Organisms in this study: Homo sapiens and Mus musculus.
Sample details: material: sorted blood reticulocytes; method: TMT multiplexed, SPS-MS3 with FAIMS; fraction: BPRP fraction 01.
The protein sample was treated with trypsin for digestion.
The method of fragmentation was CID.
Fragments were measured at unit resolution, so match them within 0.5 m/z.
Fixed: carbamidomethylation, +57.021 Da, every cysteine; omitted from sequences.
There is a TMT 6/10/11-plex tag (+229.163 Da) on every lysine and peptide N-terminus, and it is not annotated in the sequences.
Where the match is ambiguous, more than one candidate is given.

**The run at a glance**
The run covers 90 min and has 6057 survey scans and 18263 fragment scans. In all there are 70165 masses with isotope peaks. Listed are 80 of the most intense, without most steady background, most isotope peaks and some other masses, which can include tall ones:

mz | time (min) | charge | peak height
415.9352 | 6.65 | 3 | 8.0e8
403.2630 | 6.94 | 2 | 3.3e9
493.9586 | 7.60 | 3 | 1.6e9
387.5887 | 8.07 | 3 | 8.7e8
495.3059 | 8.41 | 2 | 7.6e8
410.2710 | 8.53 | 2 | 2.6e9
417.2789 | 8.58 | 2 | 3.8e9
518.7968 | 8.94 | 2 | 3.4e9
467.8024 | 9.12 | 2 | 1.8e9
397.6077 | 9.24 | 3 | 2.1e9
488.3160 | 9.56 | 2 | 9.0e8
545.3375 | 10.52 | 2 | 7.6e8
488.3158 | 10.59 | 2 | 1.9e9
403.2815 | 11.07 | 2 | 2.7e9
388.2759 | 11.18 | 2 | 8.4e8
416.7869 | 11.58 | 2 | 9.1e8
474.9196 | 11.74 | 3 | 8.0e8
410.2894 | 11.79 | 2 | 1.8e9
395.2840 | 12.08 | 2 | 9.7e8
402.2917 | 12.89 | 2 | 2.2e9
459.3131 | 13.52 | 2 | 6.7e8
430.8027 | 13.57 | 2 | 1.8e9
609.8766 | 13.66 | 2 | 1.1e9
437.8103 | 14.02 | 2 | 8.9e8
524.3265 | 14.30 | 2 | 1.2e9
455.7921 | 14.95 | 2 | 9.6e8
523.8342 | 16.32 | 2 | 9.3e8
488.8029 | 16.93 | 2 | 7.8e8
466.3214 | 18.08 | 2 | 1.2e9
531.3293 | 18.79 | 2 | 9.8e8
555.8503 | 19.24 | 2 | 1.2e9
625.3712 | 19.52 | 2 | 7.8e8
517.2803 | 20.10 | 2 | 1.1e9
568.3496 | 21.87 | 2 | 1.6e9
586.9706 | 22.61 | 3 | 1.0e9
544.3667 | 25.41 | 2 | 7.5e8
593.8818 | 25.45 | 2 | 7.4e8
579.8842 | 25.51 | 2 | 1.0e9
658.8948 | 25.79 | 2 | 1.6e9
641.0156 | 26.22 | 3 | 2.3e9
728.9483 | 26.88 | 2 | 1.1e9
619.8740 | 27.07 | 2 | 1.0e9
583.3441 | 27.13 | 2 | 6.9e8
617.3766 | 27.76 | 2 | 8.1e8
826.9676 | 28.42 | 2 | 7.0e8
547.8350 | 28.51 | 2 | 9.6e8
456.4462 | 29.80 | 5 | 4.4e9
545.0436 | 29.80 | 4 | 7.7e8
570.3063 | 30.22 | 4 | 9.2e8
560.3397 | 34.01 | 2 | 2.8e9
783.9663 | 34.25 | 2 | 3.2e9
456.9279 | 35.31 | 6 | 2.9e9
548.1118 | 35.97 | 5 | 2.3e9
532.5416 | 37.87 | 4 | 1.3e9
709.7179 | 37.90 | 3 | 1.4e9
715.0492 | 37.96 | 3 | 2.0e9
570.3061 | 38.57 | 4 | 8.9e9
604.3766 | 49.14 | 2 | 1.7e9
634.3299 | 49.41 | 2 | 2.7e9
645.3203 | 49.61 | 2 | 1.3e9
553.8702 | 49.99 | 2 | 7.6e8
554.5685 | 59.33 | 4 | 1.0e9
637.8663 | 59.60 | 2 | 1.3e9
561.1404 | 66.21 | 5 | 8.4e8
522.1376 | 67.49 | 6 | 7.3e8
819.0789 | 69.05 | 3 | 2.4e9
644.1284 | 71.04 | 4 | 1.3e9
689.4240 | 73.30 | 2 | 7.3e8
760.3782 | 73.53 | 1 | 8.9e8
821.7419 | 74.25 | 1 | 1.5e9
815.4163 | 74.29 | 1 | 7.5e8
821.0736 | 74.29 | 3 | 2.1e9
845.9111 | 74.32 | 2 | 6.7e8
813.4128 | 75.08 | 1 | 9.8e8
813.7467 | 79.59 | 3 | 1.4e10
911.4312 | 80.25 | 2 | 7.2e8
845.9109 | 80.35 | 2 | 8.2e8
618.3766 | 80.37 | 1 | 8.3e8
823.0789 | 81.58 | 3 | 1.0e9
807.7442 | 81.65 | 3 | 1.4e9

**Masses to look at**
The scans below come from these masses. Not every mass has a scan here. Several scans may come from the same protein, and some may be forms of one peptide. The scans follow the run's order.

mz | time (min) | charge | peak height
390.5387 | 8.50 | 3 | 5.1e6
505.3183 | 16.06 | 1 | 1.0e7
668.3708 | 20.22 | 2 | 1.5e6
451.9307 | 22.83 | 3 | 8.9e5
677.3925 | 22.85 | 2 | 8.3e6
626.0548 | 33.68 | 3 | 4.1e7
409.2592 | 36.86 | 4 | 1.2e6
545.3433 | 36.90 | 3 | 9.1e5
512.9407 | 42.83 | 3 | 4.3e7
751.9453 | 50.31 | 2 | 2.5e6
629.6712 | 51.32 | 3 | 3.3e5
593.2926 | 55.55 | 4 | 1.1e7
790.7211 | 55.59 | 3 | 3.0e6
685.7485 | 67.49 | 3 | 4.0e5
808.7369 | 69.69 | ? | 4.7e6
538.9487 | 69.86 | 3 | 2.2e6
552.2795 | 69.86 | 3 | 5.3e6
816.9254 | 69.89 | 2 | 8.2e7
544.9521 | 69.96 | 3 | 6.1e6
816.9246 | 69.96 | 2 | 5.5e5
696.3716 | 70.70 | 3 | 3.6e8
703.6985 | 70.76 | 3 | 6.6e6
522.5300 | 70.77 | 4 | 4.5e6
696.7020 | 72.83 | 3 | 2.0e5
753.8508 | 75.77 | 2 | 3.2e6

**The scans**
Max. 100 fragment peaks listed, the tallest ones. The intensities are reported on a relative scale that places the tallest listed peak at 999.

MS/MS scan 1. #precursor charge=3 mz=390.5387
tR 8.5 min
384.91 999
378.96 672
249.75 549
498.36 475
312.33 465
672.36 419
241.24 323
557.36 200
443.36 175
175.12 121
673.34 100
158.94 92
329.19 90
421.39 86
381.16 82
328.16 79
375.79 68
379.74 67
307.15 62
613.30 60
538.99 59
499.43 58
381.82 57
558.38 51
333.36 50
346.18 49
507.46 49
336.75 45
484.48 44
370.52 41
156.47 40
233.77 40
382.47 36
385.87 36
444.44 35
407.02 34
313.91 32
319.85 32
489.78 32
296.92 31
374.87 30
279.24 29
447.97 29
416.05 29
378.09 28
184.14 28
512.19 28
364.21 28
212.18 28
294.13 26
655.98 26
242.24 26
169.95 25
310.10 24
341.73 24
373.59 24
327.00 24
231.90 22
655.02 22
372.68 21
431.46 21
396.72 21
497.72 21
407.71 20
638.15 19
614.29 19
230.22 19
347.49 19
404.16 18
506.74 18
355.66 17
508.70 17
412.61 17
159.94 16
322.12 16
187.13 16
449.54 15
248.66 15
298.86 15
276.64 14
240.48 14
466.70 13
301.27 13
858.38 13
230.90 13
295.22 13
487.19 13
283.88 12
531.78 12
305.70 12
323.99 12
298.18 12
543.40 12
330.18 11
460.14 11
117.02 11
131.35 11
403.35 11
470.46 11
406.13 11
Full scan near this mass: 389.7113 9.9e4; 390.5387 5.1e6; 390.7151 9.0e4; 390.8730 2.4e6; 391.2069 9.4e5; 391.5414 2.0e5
Explained peaks: 175.12 is y1 +R; 312.33 is y2 +H; 249.75 is y3++ +W; 613.30 is y4 +D; 307.15 is y4++; 364.21 is y5++ +N; 421.39 is y6++ +N; 329.19 is b1 +V; 443.36 is b2 +N; 557.36 is b3 +N; 672.36 is b4 +D; 336.75 is b4++; 498.36 is y3 or b6++; 384.91 is p-H2O+++; 158.94 is imm. W; 444.44 is b2 isotope; 558.38 is b3 isotope; 614.29 is y4 isotope; 673.34 is b4 isotope
Possible sequences:
1) VNNDWHR 0.99

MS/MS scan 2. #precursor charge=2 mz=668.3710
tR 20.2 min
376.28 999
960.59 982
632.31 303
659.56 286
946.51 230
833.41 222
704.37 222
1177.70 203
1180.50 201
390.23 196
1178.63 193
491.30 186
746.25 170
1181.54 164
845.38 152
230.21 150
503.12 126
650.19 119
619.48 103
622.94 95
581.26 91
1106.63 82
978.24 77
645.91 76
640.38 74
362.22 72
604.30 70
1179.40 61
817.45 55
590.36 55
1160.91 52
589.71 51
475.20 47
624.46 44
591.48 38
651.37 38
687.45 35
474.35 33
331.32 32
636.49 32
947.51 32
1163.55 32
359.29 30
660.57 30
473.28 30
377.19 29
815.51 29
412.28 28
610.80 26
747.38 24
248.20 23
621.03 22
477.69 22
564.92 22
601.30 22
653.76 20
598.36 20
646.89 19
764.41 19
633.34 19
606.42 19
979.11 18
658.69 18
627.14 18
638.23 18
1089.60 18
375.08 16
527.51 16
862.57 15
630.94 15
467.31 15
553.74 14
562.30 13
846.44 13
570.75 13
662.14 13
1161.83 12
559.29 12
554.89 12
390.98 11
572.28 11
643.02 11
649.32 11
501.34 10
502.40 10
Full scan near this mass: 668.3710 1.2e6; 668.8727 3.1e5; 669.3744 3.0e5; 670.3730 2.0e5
Explained peaks: 376.28 is y1 +K; 491.30 is y2 +D; 590.36 is y3 +V; 704.37 is y4 +N; 833.41 is y5 +E; 946.51 is y6 +L; 390.23 is b1 +C; 503.12 is b2 +L; 632.31 is b3 +E; 746.25 is b4 +N; 845.38 is b5 +V; 960.59 is b6 +D; 359.29 is y1-NH3; 473.28 is y2-H2O; 687.45 is y4-NH3; 815.51 is y5-H2O; 362.22 is a1; 475.20 is a2; 604.30 is a3; 817.45 is a5; 659.56 is p-H2O++; 377.19 is y1 isotope; 633.34 is b3 isotope; 747.38 is b4 isotope; 846.44 is b5 isotope; 947.51 is y6 isotope
Possible sequences:
1) CLENVDK 0.99

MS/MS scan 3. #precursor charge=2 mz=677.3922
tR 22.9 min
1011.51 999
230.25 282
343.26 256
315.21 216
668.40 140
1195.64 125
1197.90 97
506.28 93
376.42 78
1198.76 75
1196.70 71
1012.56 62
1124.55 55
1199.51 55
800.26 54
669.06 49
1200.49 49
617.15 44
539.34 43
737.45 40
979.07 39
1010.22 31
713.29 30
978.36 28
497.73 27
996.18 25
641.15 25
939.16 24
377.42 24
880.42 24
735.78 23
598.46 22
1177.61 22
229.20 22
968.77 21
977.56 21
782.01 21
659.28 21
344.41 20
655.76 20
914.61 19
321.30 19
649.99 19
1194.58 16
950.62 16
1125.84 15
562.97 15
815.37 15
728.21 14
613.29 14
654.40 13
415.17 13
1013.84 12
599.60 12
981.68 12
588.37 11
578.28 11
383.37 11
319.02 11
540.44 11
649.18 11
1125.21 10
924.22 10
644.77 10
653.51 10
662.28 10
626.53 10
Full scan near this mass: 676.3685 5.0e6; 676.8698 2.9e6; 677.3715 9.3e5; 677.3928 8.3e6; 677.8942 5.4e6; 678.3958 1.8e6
Explained peaks: 376.42 is y1 +K; 539.34 is y2 +Y; 713.29 is y4 +SS; 1011.51 is y7 +PNS; 506.28 is y7++; 343.26 is b1 +L; 978.36 is b7; 315.21 is a1; 668.40 is p-H2O++; 377.42 is y1 isotope; 540.44 is y2 isotope; 1012.56 is y7 isotope
Possible sequences:
1) LPNSSSYK 0.99

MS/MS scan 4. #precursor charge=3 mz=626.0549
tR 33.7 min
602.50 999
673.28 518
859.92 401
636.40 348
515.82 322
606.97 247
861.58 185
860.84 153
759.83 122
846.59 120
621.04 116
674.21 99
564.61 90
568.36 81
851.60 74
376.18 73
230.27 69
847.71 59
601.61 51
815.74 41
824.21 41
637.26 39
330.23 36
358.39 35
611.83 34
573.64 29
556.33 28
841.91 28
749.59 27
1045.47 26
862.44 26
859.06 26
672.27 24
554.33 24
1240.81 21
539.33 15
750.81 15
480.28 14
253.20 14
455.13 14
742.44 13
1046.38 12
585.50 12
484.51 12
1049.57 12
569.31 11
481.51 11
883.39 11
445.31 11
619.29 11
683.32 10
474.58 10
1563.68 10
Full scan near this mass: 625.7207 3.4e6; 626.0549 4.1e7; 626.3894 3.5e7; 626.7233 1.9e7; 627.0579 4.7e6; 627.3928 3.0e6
Explained peaks: 376.18 is y1 +K; 636.40 is y3 +PY; 749.59 is y4 +I; 846.59 is y5 +P; 602.50 is y6++ +K; 759.83 is y9++ +SLD; 445.31 is b2 +QS; 673.28 is b4 +LD; 515.82 is b5++ +K; 564.61 is b6++ +P; 1240.81 is b7 +I; 621.04 is b7++; 611.83 is b7-H2O++; 330.23 is a1; 637.26 is y3 isotope; 674.21 is b4 isotope; 847.71 is y5 isotope
Possible sequences:
1) QSLDKPIPYK 0.99

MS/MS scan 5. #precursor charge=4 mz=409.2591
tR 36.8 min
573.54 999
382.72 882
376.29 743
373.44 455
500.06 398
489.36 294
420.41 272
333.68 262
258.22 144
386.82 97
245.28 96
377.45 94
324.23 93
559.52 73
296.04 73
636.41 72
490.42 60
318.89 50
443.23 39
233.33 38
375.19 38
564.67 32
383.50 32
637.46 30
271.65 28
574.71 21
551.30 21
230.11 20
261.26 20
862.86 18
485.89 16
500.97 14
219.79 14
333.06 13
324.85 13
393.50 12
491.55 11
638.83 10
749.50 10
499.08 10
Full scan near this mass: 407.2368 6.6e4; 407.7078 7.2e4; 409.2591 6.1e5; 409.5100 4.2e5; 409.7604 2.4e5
Explained peaks: 376.29 is y1 +K; 489.36 is y2 +L; 245.28 is y2++; 636.41 is y3 +F; 318.89 is y3++; 749.50 is y4 +L; 375.19 is y4++; 271.65 is b2++ +RR; 386.82 is b4++ +DD; 258.22 is b4+++; 443.23 is b5++ +L; 296.04 is b5+++; 500.06 is b6++ +L; 333.68 is b6+++; 573.54 is b7++ +F; 382.72 is b7+++; 420.41 is b8+++ +L; 377.45 is y1 isotope; 490.42 is y2 isotope; 637.46 is y3 isotope
Possible sequences:
1) RRDDLLFLK 0.99

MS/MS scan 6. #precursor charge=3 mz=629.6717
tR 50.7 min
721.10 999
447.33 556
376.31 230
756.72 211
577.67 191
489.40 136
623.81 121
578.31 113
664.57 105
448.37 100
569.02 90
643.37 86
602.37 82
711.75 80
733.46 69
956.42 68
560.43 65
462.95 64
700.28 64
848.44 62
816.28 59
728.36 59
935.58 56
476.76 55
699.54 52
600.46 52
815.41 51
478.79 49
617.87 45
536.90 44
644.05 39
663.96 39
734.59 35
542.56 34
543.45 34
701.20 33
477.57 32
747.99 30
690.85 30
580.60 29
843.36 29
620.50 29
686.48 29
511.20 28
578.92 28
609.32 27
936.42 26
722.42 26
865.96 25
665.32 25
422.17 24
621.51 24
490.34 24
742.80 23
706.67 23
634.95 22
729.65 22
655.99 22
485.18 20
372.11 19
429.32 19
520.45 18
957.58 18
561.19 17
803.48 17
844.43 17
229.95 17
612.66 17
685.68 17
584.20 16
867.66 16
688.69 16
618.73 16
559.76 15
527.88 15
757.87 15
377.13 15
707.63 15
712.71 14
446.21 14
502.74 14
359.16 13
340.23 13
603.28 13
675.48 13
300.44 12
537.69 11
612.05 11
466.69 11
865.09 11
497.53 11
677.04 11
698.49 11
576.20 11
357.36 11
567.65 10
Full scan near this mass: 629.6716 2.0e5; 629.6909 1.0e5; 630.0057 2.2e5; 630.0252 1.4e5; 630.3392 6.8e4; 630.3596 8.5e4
Explained peaks: 376.31 is y1 +K; 489.40 is y2 +L; 602.37 is y3 +L; 733.46 is y4 +M; 848.44 is y5 +D; 935.58 is y6 +S; 536.90 is y7++ +H; 700.28 is b3 +WFH; 815.41 is b4 +D; 476.76 is b5++ +H; 577.67 is b7++ +SD; 643.37 is b8++ +M; 756.72 is b10++ +LL; 569.02 is b7-H2O++; 623.81 is p-H2O+++; 377.13 is y1 isotope; 490.34 is y2 isotope; 603.28 is y3 isotope; 701.20 is b3 isotope; 734.59 is y4 isotope; 936.42 is y6 isotope
Possible sequences:
1) WFHDHSDMLLK 0.99

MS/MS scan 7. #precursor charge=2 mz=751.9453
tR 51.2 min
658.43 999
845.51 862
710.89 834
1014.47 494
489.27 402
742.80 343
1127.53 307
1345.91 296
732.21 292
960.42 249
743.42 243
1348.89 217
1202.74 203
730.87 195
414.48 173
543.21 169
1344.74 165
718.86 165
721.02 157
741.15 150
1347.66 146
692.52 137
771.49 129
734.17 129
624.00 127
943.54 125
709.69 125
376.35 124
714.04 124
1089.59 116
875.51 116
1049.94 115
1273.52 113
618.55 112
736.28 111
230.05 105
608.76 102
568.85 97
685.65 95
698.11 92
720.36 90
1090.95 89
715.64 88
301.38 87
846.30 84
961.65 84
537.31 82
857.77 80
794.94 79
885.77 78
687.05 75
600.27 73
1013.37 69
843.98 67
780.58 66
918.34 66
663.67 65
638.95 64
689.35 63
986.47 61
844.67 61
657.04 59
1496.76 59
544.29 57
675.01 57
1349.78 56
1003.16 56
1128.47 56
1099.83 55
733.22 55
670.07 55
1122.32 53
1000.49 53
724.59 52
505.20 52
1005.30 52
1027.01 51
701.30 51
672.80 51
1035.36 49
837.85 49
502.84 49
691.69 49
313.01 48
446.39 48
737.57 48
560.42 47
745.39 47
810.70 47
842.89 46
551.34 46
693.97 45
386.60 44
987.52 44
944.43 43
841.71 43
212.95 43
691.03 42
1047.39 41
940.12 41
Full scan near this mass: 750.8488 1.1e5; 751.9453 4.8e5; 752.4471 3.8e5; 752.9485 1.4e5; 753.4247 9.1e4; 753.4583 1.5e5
Explained peaks: 376.35 is y1 +K; 489.27 is y2 +L; 618.55 is y3 +E; 732.21 is y4 +N; 845.51 is y5 +I; 960.42 is y6 +D; 1089.59 is y7 +E; 1202.74 is y8 +L; 301.38 is b1 +A; 543.21 is b3 +LE; 658.43 is b4 +D; 771.49 is b5 +I; 1014.47 is b7 +NE; 1127.53 is b8 +L; 600.27 is y3-H2O; 943.54 is y6-NH3; 986.47 is a7; 414.48 is b2 or y5-H2O++; 742.80 is p-H2O++; 544.29 is b3 isotope; 733.22 is y4 isotope; 944.43 is y6-NH3 isotope; 1128.47 is b8 isotope
Possible sequences:
1) ALEDINELK 0.99

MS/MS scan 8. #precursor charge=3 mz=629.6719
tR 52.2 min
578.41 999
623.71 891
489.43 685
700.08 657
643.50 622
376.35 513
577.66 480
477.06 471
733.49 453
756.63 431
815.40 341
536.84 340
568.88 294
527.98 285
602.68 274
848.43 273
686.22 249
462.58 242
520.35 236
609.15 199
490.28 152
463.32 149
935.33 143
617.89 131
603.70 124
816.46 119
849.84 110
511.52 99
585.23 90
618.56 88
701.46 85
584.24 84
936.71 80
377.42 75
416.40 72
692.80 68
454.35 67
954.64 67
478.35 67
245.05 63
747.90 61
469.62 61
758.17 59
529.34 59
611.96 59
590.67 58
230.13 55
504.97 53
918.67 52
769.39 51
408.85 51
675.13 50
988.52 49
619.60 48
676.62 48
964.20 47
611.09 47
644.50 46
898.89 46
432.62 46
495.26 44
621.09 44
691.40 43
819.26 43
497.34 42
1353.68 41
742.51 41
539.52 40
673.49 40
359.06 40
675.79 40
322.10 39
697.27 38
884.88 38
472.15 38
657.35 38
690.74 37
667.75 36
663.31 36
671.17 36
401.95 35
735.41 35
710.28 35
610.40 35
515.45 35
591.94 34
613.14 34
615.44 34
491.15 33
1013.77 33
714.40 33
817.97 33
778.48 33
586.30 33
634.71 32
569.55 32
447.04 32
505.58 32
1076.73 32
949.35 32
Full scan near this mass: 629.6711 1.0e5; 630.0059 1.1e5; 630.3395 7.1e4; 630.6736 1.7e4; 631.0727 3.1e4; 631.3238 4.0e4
Same precursor as scan 6, but 2 min later. Shared peaks include that scan's b10++, y1, y2, y3, y4, y5, y6 and y7++.
Explained peaks: 376.35 is y1 +K; 489.43 is y2 +L; 602.68 is y3 +L; 733.49 is y4 +M; 848.43 is y5 +D; 935.33 is y6 +S; 536.84 is y7++ +H; 815.40 is b4; 477.06 is b5++ +H; 520.35 is b6++ +S; 577.66 is b7++ +D; 643.50 is b8++ +M; 700.08 is b9++ +L; 756.63 is b10++ +L; 527.98 is y7-H2O++; 511.52 is b6-H2O++; 568.88 is b7-H2O++; 585.23 is y8-H2O++ or y3-NH3; 623.71 is p-H2O+++; 377.42 is y1 isotope; 490.28 is y2 isotope; 603.70 is y3 isotope; 816.46 is b4 isotope
Possible sequences:
1) WFHDHSDMLLK 0.99

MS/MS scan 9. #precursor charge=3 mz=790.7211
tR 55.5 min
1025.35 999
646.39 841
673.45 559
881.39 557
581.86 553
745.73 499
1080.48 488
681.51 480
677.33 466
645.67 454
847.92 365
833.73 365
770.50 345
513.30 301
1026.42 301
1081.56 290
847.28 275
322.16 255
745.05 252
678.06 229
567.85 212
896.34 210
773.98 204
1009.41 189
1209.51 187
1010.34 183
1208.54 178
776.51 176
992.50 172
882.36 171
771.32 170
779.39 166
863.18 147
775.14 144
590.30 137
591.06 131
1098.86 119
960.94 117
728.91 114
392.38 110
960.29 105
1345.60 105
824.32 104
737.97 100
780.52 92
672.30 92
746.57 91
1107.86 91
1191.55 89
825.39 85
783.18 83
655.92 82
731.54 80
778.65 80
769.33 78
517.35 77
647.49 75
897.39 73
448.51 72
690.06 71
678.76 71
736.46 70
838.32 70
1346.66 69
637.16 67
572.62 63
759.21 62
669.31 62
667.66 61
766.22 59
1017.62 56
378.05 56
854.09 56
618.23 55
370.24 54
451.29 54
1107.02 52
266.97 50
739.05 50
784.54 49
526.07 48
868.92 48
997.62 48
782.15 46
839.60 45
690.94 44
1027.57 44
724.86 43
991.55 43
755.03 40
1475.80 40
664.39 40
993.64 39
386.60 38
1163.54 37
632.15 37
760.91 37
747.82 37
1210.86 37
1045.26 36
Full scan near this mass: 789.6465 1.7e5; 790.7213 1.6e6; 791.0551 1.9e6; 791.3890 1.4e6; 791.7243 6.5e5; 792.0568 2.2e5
Explained peaks: 322.16 is y2 +FR; 451.29 is y3 +E; 677.33 is y5 +PE; 824.32 is y6 +F; 881.39 is y7 +G; 1009.41 is y8 +Q; 1080.48 is y9 +A; 1208.54 is y10 +Q; 1345.60 is y11 +H; 673.45 is y11++; 737.97 is y12++ +E; 863.18 is y14++ +HL; 517.35 is b3 +GVM; 392.38 is b5++ +EH; 513.30 is b7++ +LE; 581.86 is b8++ +H; 645.67 is b9++ +Q; 681.51 is b10++ +A; 745.73 is b11++ +Q; 773.98 is b12++ +G; 847.92 is b13++ +F; 960.94 is b15++ +PE; 1098.86 is b17++ +EF; 1191.55 is y10-NH3; 728.91 is y12-H2O++; 672.30 is b10-H2O++; 896.34 is b6 or b14++; 1025.35 is b16++ or b7; 882.36 is y7 isotope; 1081.56 is y9 isotope; 1346.66 is y11 isotope
Possible sequences:
1) GVMEHLEHQAQGFPEEFR 0.99

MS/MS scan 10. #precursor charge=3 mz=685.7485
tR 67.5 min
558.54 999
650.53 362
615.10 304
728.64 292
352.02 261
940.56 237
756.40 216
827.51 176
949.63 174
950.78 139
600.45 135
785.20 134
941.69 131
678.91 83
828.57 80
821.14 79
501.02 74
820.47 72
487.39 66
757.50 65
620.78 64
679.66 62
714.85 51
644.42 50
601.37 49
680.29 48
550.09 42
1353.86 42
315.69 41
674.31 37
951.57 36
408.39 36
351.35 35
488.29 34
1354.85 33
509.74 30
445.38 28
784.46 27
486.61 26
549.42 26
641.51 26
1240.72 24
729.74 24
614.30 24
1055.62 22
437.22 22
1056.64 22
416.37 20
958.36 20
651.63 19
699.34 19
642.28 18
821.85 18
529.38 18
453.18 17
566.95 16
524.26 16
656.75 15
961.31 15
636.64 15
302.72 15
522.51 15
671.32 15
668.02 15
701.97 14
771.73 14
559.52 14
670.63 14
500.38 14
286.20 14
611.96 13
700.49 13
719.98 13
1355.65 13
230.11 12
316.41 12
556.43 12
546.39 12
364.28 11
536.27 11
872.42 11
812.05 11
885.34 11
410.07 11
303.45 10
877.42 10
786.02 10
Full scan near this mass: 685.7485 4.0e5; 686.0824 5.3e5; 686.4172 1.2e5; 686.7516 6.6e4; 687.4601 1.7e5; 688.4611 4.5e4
Explained peaks: 416.37 is y3 +IQR; 487.39 is y4 +A; 600.45 is y5 +I; 756.40 is y7 +GV; 827.51 is y8 +A; 940.56 is y9 +L; 1055.62 is y10 +D; 1240.72 is y12 +GQ; 620.78 is y12++; 1353.86 is y13 +L; 352.02 is b2++ +KD; 408.39 is b3++ +L; 501.02 is b5++ +GQ; 558.54 is b6++ +D; 615.10 is b7++ +L; 650.53 is b8++ +A; 678.91 is b9++ +G; 728.64 is b10++ +V; 785.20 is b11++ +I; 820.47 is b12++ +A; 641.51 is b8-H2O++; 674.31 is a2; 601.37 is y5 isotope; 757.50 is y7 isotope; 828.57 is y8 isotope; 941.69 is y9 isotope; 1354.85 is y13 isotope
Possible sequences:
1) KDLGQDLAGVIAIQR 0.99

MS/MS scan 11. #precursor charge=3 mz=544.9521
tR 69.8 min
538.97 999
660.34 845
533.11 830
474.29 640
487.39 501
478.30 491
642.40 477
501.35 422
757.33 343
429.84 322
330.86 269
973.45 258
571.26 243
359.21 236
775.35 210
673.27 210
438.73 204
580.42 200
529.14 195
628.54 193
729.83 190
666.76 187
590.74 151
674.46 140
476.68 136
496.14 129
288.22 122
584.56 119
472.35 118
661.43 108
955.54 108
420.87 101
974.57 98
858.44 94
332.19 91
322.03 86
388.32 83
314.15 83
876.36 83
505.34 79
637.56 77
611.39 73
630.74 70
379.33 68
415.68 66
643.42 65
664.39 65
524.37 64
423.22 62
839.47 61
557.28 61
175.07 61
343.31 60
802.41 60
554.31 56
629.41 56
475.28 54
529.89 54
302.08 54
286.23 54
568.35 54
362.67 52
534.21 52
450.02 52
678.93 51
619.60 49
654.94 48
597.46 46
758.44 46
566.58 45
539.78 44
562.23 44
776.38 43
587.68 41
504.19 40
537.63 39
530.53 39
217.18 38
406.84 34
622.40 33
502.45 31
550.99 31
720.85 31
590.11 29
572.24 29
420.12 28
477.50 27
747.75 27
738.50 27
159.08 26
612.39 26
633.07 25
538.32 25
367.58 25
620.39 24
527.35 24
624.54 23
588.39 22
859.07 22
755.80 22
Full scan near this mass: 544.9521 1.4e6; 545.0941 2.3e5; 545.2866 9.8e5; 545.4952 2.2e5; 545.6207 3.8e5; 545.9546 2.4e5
Explained peaks: 175.07 is y1 +R; 288.22 is y2 +L; 359.21 is y3 +A; 474.29 is y4 +D; 660.34 is y5 +W; 330.86 is y5++; 775.35 is y6 +D; 388.32 is y6++; 876.36 is y7 +T; 438.73 is y7++; 496.14 is y8++ +D; 343.31 is b1 +L; 472.35 is b2 +E; 642.40 is b4 +GL; 757.33 is b5 +D; 858.44 is b6 +T; 429.84 is b6++; 973.45 is b7 +D; 487.39 is b7++; 580.42 is b8++ +W; 673.27 is b10++ +DA; 729.83 is b11++ +L; 420.87 is b6-H2O++; 478.30 is b7-H2O++; 571.26 is b8-H2O++; 501.35 is a3; 538.97 is p-H2O+++; 159.08 is imm. W; 475.28 is y4 isotope; 643.42 is b4 isotope; 661.43 is y5 isotope; 758.44 is b5 isotope; 776.38 is y6 isotope; 974.57 is b7 isotope
Possible sequences:
1) LEGLDTDWDALR 0.99

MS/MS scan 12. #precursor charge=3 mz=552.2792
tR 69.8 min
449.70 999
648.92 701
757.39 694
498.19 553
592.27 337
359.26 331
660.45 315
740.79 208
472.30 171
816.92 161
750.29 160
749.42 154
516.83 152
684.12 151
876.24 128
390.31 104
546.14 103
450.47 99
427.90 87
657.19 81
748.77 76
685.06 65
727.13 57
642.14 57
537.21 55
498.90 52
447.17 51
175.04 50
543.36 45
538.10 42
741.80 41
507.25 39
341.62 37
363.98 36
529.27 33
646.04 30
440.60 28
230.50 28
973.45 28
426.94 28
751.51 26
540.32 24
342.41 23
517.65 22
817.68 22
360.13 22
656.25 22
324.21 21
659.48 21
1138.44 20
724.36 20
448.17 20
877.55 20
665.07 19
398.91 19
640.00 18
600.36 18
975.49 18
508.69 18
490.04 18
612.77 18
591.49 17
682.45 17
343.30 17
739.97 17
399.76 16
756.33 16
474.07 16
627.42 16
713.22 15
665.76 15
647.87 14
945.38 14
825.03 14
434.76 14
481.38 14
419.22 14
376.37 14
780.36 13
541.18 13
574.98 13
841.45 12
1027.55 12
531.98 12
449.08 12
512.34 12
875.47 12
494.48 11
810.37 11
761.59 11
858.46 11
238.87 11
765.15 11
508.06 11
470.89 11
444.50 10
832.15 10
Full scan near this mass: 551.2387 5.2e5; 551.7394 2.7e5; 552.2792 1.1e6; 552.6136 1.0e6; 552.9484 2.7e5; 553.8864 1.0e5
Explained peaks: nothing assigned
Possible sequences: unknown

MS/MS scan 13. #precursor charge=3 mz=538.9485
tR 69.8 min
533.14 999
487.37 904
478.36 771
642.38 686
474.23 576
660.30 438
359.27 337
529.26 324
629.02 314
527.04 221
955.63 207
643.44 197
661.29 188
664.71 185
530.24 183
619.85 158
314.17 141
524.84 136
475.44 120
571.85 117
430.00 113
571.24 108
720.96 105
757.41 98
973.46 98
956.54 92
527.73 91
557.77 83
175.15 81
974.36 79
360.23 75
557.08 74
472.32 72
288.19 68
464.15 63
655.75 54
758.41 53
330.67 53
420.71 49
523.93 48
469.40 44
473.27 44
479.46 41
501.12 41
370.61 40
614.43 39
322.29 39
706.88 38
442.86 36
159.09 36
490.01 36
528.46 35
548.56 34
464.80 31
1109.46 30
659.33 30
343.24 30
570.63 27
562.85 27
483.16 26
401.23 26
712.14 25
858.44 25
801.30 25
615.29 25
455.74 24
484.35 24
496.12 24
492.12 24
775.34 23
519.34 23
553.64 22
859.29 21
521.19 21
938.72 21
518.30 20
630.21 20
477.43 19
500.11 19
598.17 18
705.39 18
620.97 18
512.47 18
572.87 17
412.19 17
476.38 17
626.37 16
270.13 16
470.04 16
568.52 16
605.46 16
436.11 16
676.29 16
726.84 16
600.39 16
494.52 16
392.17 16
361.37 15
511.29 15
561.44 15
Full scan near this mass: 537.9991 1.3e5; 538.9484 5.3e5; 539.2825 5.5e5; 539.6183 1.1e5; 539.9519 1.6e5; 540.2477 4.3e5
Explained peaks: nothing assigned
Possible sequences: unknown

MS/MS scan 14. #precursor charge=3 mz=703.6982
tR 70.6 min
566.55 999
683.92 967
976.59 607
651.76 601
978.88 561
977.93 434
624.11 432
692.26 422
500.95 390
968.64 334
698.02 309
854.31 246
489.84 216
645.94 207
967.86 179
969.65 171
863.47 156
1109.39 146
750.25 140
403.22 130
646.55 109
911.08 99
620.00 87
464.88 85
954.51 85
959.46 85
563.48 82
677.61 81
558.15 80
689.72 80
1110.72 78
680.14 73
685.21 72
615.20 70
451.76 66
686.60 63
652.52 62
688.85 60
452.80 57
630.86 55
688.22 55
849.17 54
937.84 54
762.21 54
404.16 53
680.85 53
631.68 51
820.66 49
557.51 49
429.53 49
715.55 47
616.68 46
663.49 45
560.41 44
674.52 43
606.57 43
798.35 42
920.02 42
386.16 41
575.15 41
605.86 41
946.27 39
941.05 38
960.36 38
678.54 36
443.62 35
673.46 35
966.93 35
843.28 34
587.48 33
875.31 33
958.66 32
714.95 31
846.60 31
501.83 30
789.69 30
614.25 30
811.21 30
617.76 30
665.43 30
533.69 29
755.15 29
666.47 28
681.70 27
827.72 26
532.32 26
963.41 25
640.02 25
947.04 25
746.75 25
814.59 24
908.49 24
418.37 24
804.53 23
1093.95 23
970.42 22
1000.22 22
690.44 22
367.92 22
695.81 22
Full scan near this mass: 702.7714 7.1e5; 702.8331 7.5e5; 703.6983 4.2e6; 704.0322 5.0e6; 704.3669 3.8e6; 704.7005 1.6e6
Explained peaks: nothing assigned
Possible sequences: unassigned

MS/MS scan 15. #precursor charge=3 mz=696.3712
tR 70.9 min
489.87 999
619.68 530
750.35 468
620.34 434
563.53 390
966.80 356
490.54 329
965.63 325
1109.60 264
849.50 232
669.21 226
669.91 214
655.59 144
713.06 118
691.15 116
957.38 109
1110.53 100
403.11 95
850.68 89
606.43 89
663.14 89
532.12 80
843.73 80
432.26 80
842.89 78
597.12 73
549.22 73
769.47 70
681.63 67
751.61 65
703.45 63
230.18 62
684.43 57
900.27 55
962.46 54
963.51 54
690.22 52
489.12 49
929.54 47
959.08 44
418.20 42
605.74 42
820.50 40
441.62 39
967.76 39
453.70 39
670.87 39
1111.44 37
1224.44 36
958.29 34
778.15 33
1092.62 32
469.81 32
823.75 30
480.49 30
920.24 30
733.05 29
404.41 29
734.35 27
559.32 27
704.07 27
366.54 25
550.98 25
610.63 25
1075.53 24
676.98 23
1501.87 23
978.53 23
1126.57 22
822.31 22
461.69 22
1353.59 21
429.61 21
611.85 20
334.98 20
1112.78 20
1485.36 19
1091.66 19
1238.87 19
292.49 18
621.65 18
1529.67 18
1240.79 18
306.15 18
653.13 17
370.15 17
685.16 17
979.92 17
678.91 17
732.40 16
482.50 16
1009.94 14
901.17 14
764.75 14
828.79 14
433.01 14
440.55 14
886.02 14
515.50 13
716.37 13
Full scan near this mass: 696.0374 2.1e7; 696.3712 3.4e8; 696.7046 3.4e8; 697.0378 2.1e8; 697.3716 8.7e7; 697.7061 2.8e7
Explained peaks: 403.11 is y3 +NNR; 532.12 is y4 +E; 663.14 is y5 +M; 750.35 is y6 +S; 849.50 is y7 +V; 962.46 is y8 +L; 1109.60 is y9 +F; 1224.44 is y10 +D; 1353.59 is y11 +E; 734.35 is b2 +KF; 432.26 is b3++ +E; 978.53 is b4 +D; 489.87 is b4++; 563.53 is b5++ +F; 619.68 is b6++ +L; 713.06 is b8++ +VS; 842.89 is b10++ +ME; 957.38 is b12++ +NN; 559.32 is a1; 669.21 is b7++ or y11-NH3++; 850.68 is y7 isotope; 1110.53 is y9 isotope
Possible sequences:
1) KFEDFLVSMENNR 0.99

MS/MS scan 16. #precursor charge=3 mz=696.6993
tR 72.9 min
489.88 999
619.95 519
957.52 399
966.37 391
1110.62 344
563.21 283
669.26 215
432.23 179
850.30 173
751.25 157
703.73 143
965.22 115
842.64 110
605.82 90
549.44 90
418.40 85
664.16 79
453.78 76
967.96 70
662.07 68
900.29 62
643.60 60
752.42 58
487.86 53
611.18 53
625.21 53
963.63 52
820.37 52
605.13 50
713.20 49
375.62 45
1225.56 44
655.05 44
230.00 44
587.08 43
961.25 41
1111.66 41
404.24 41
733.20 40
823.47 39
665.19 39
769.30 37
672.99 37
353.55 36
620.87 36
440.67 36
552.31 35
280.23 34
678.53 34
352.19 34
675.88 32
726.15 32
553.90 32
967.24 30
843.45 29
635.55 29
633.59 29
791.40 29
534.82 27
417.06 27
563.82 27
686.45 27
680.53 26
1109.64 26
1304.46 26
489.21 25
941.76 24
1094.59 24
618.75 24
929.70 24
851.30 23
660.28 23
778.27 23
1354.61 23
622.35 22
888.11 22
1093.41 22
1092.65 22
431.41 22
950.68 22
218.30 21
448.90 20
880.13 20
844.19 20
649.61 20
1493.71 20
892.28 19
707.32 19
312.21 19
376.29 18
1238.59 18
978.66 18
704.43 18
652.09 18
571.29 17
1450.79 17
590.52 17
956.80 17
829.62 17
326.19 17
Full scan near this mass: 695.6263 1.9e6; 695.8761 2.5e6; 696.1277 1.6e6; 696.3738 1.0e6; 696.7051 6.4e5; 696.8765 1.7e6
Relative to scan 15, this peptide measures about 0.98 Da heavier. Shared peaks include scan 15's b3++, b4++, b5++, b6++, b10++ and b12++.
Explained peaks: 404.24 is y3 +NN[Deamidated]R; 664.16 is y5 +ME; 850.30 is y7 +VS; 1110.62 is y9 +FL; 1225.56 is y10 +D; 1354.61 is y11 +E; 432.23 is b3++ +KFE; 489.88 is b4++ +D; 563.21 is b5++ +F; 1238.59 is b6 +L; 619.95 is b6++; 842.64 is b10++; 957.52 is b12++ +NN[Deamidated]; 703.73 is b8-H2O++; 669.26 is b7++ or y11-NH3++; 751.25 is y6 or y12++; 665.19 is y5 isotope; 851.30 is y7 isotope; 1111.66 is y9 isotope
Possible sequences:
1) KFEDFLVSMENN[Deamidated]R 0.85
2) KFEDFLVSMEN[Deamidated]NR 0.10

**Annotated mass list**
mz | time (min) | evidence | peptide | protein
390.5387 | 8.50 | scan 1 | VNNDWHR | Rnf213
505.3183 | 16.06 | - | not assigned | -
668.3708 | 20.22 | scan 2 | CLENVDK | Sptb (or a close relative)
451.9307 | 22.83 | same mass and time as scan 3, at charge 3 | LPNSSSYK | Rnf213
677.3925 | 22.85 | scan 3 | LPNSSSYK | Rnf213
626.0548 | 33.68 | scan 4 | QSLDKPIPYK | Rnf213
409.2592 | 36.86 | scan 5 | RRDDLLFLK | Rnf213
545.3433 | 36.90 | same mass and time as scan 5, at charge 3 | RRDDLLFLK | Rnf213
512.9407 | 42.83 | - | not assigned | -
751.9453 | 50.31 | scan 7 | ALEDINELK | Rnf213
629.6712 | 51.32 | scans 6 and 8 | WFHDHSDMLLK | Rnf213
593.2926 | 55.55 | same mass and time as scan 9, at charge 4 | GVMEHLEHQAQGFPEEFR | Sptb
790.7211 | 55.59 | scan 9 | GVMEHLEHQAQGFPEEFR | Sptb
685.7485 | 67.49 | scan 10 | KDLGQDLAGVIAIQR | Sptb
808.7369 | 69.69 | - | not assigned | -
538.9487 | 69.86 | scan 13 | not assigned | -
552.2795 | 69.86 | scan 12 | not assigned | -
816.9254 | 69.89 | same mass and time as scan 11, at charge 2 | LEGLDTDWDALR | Sptb
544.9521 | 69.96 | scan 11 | LEGLDTDWDALR | Sptb
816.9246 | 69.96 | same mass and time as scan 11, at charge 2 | LEGLDTDWDALR | Sptb
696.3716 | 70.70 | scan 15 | KFEDFLVSMENNR | Sptb
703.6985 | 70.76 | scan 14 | not assigned | -
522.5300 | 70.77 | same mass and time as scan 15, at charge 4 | KFEDFLVSMENNR | Sptb
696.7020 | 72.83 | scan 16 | KFEDFLVSMENN[Deamidated]R (site uncertain) | Sptb
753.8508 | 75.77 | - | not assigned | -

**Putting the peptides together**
- Scans 1, 3, 4, 5, 6, 7 and 8: 6 peptides of E3 ubiquitin-protein ligase RNF213 (Rnf213, E9Q555). These scans cover residues 410-419, 1120-1128, 1175-1182, 1397-1405, 2611-2621 and 4219-4225 of its 5148 residues.
- Scans 2, 9, 10, 11, 15 and 16: 5 peptides of Spectrin beta chain, erythrocytic (Sptb, P15508). These scans cover residues 112-118, 789-806, 973-987, 1135-1146 and 1201-1213 of its 2128 residues. 1 of the peptides could also come from a close relative.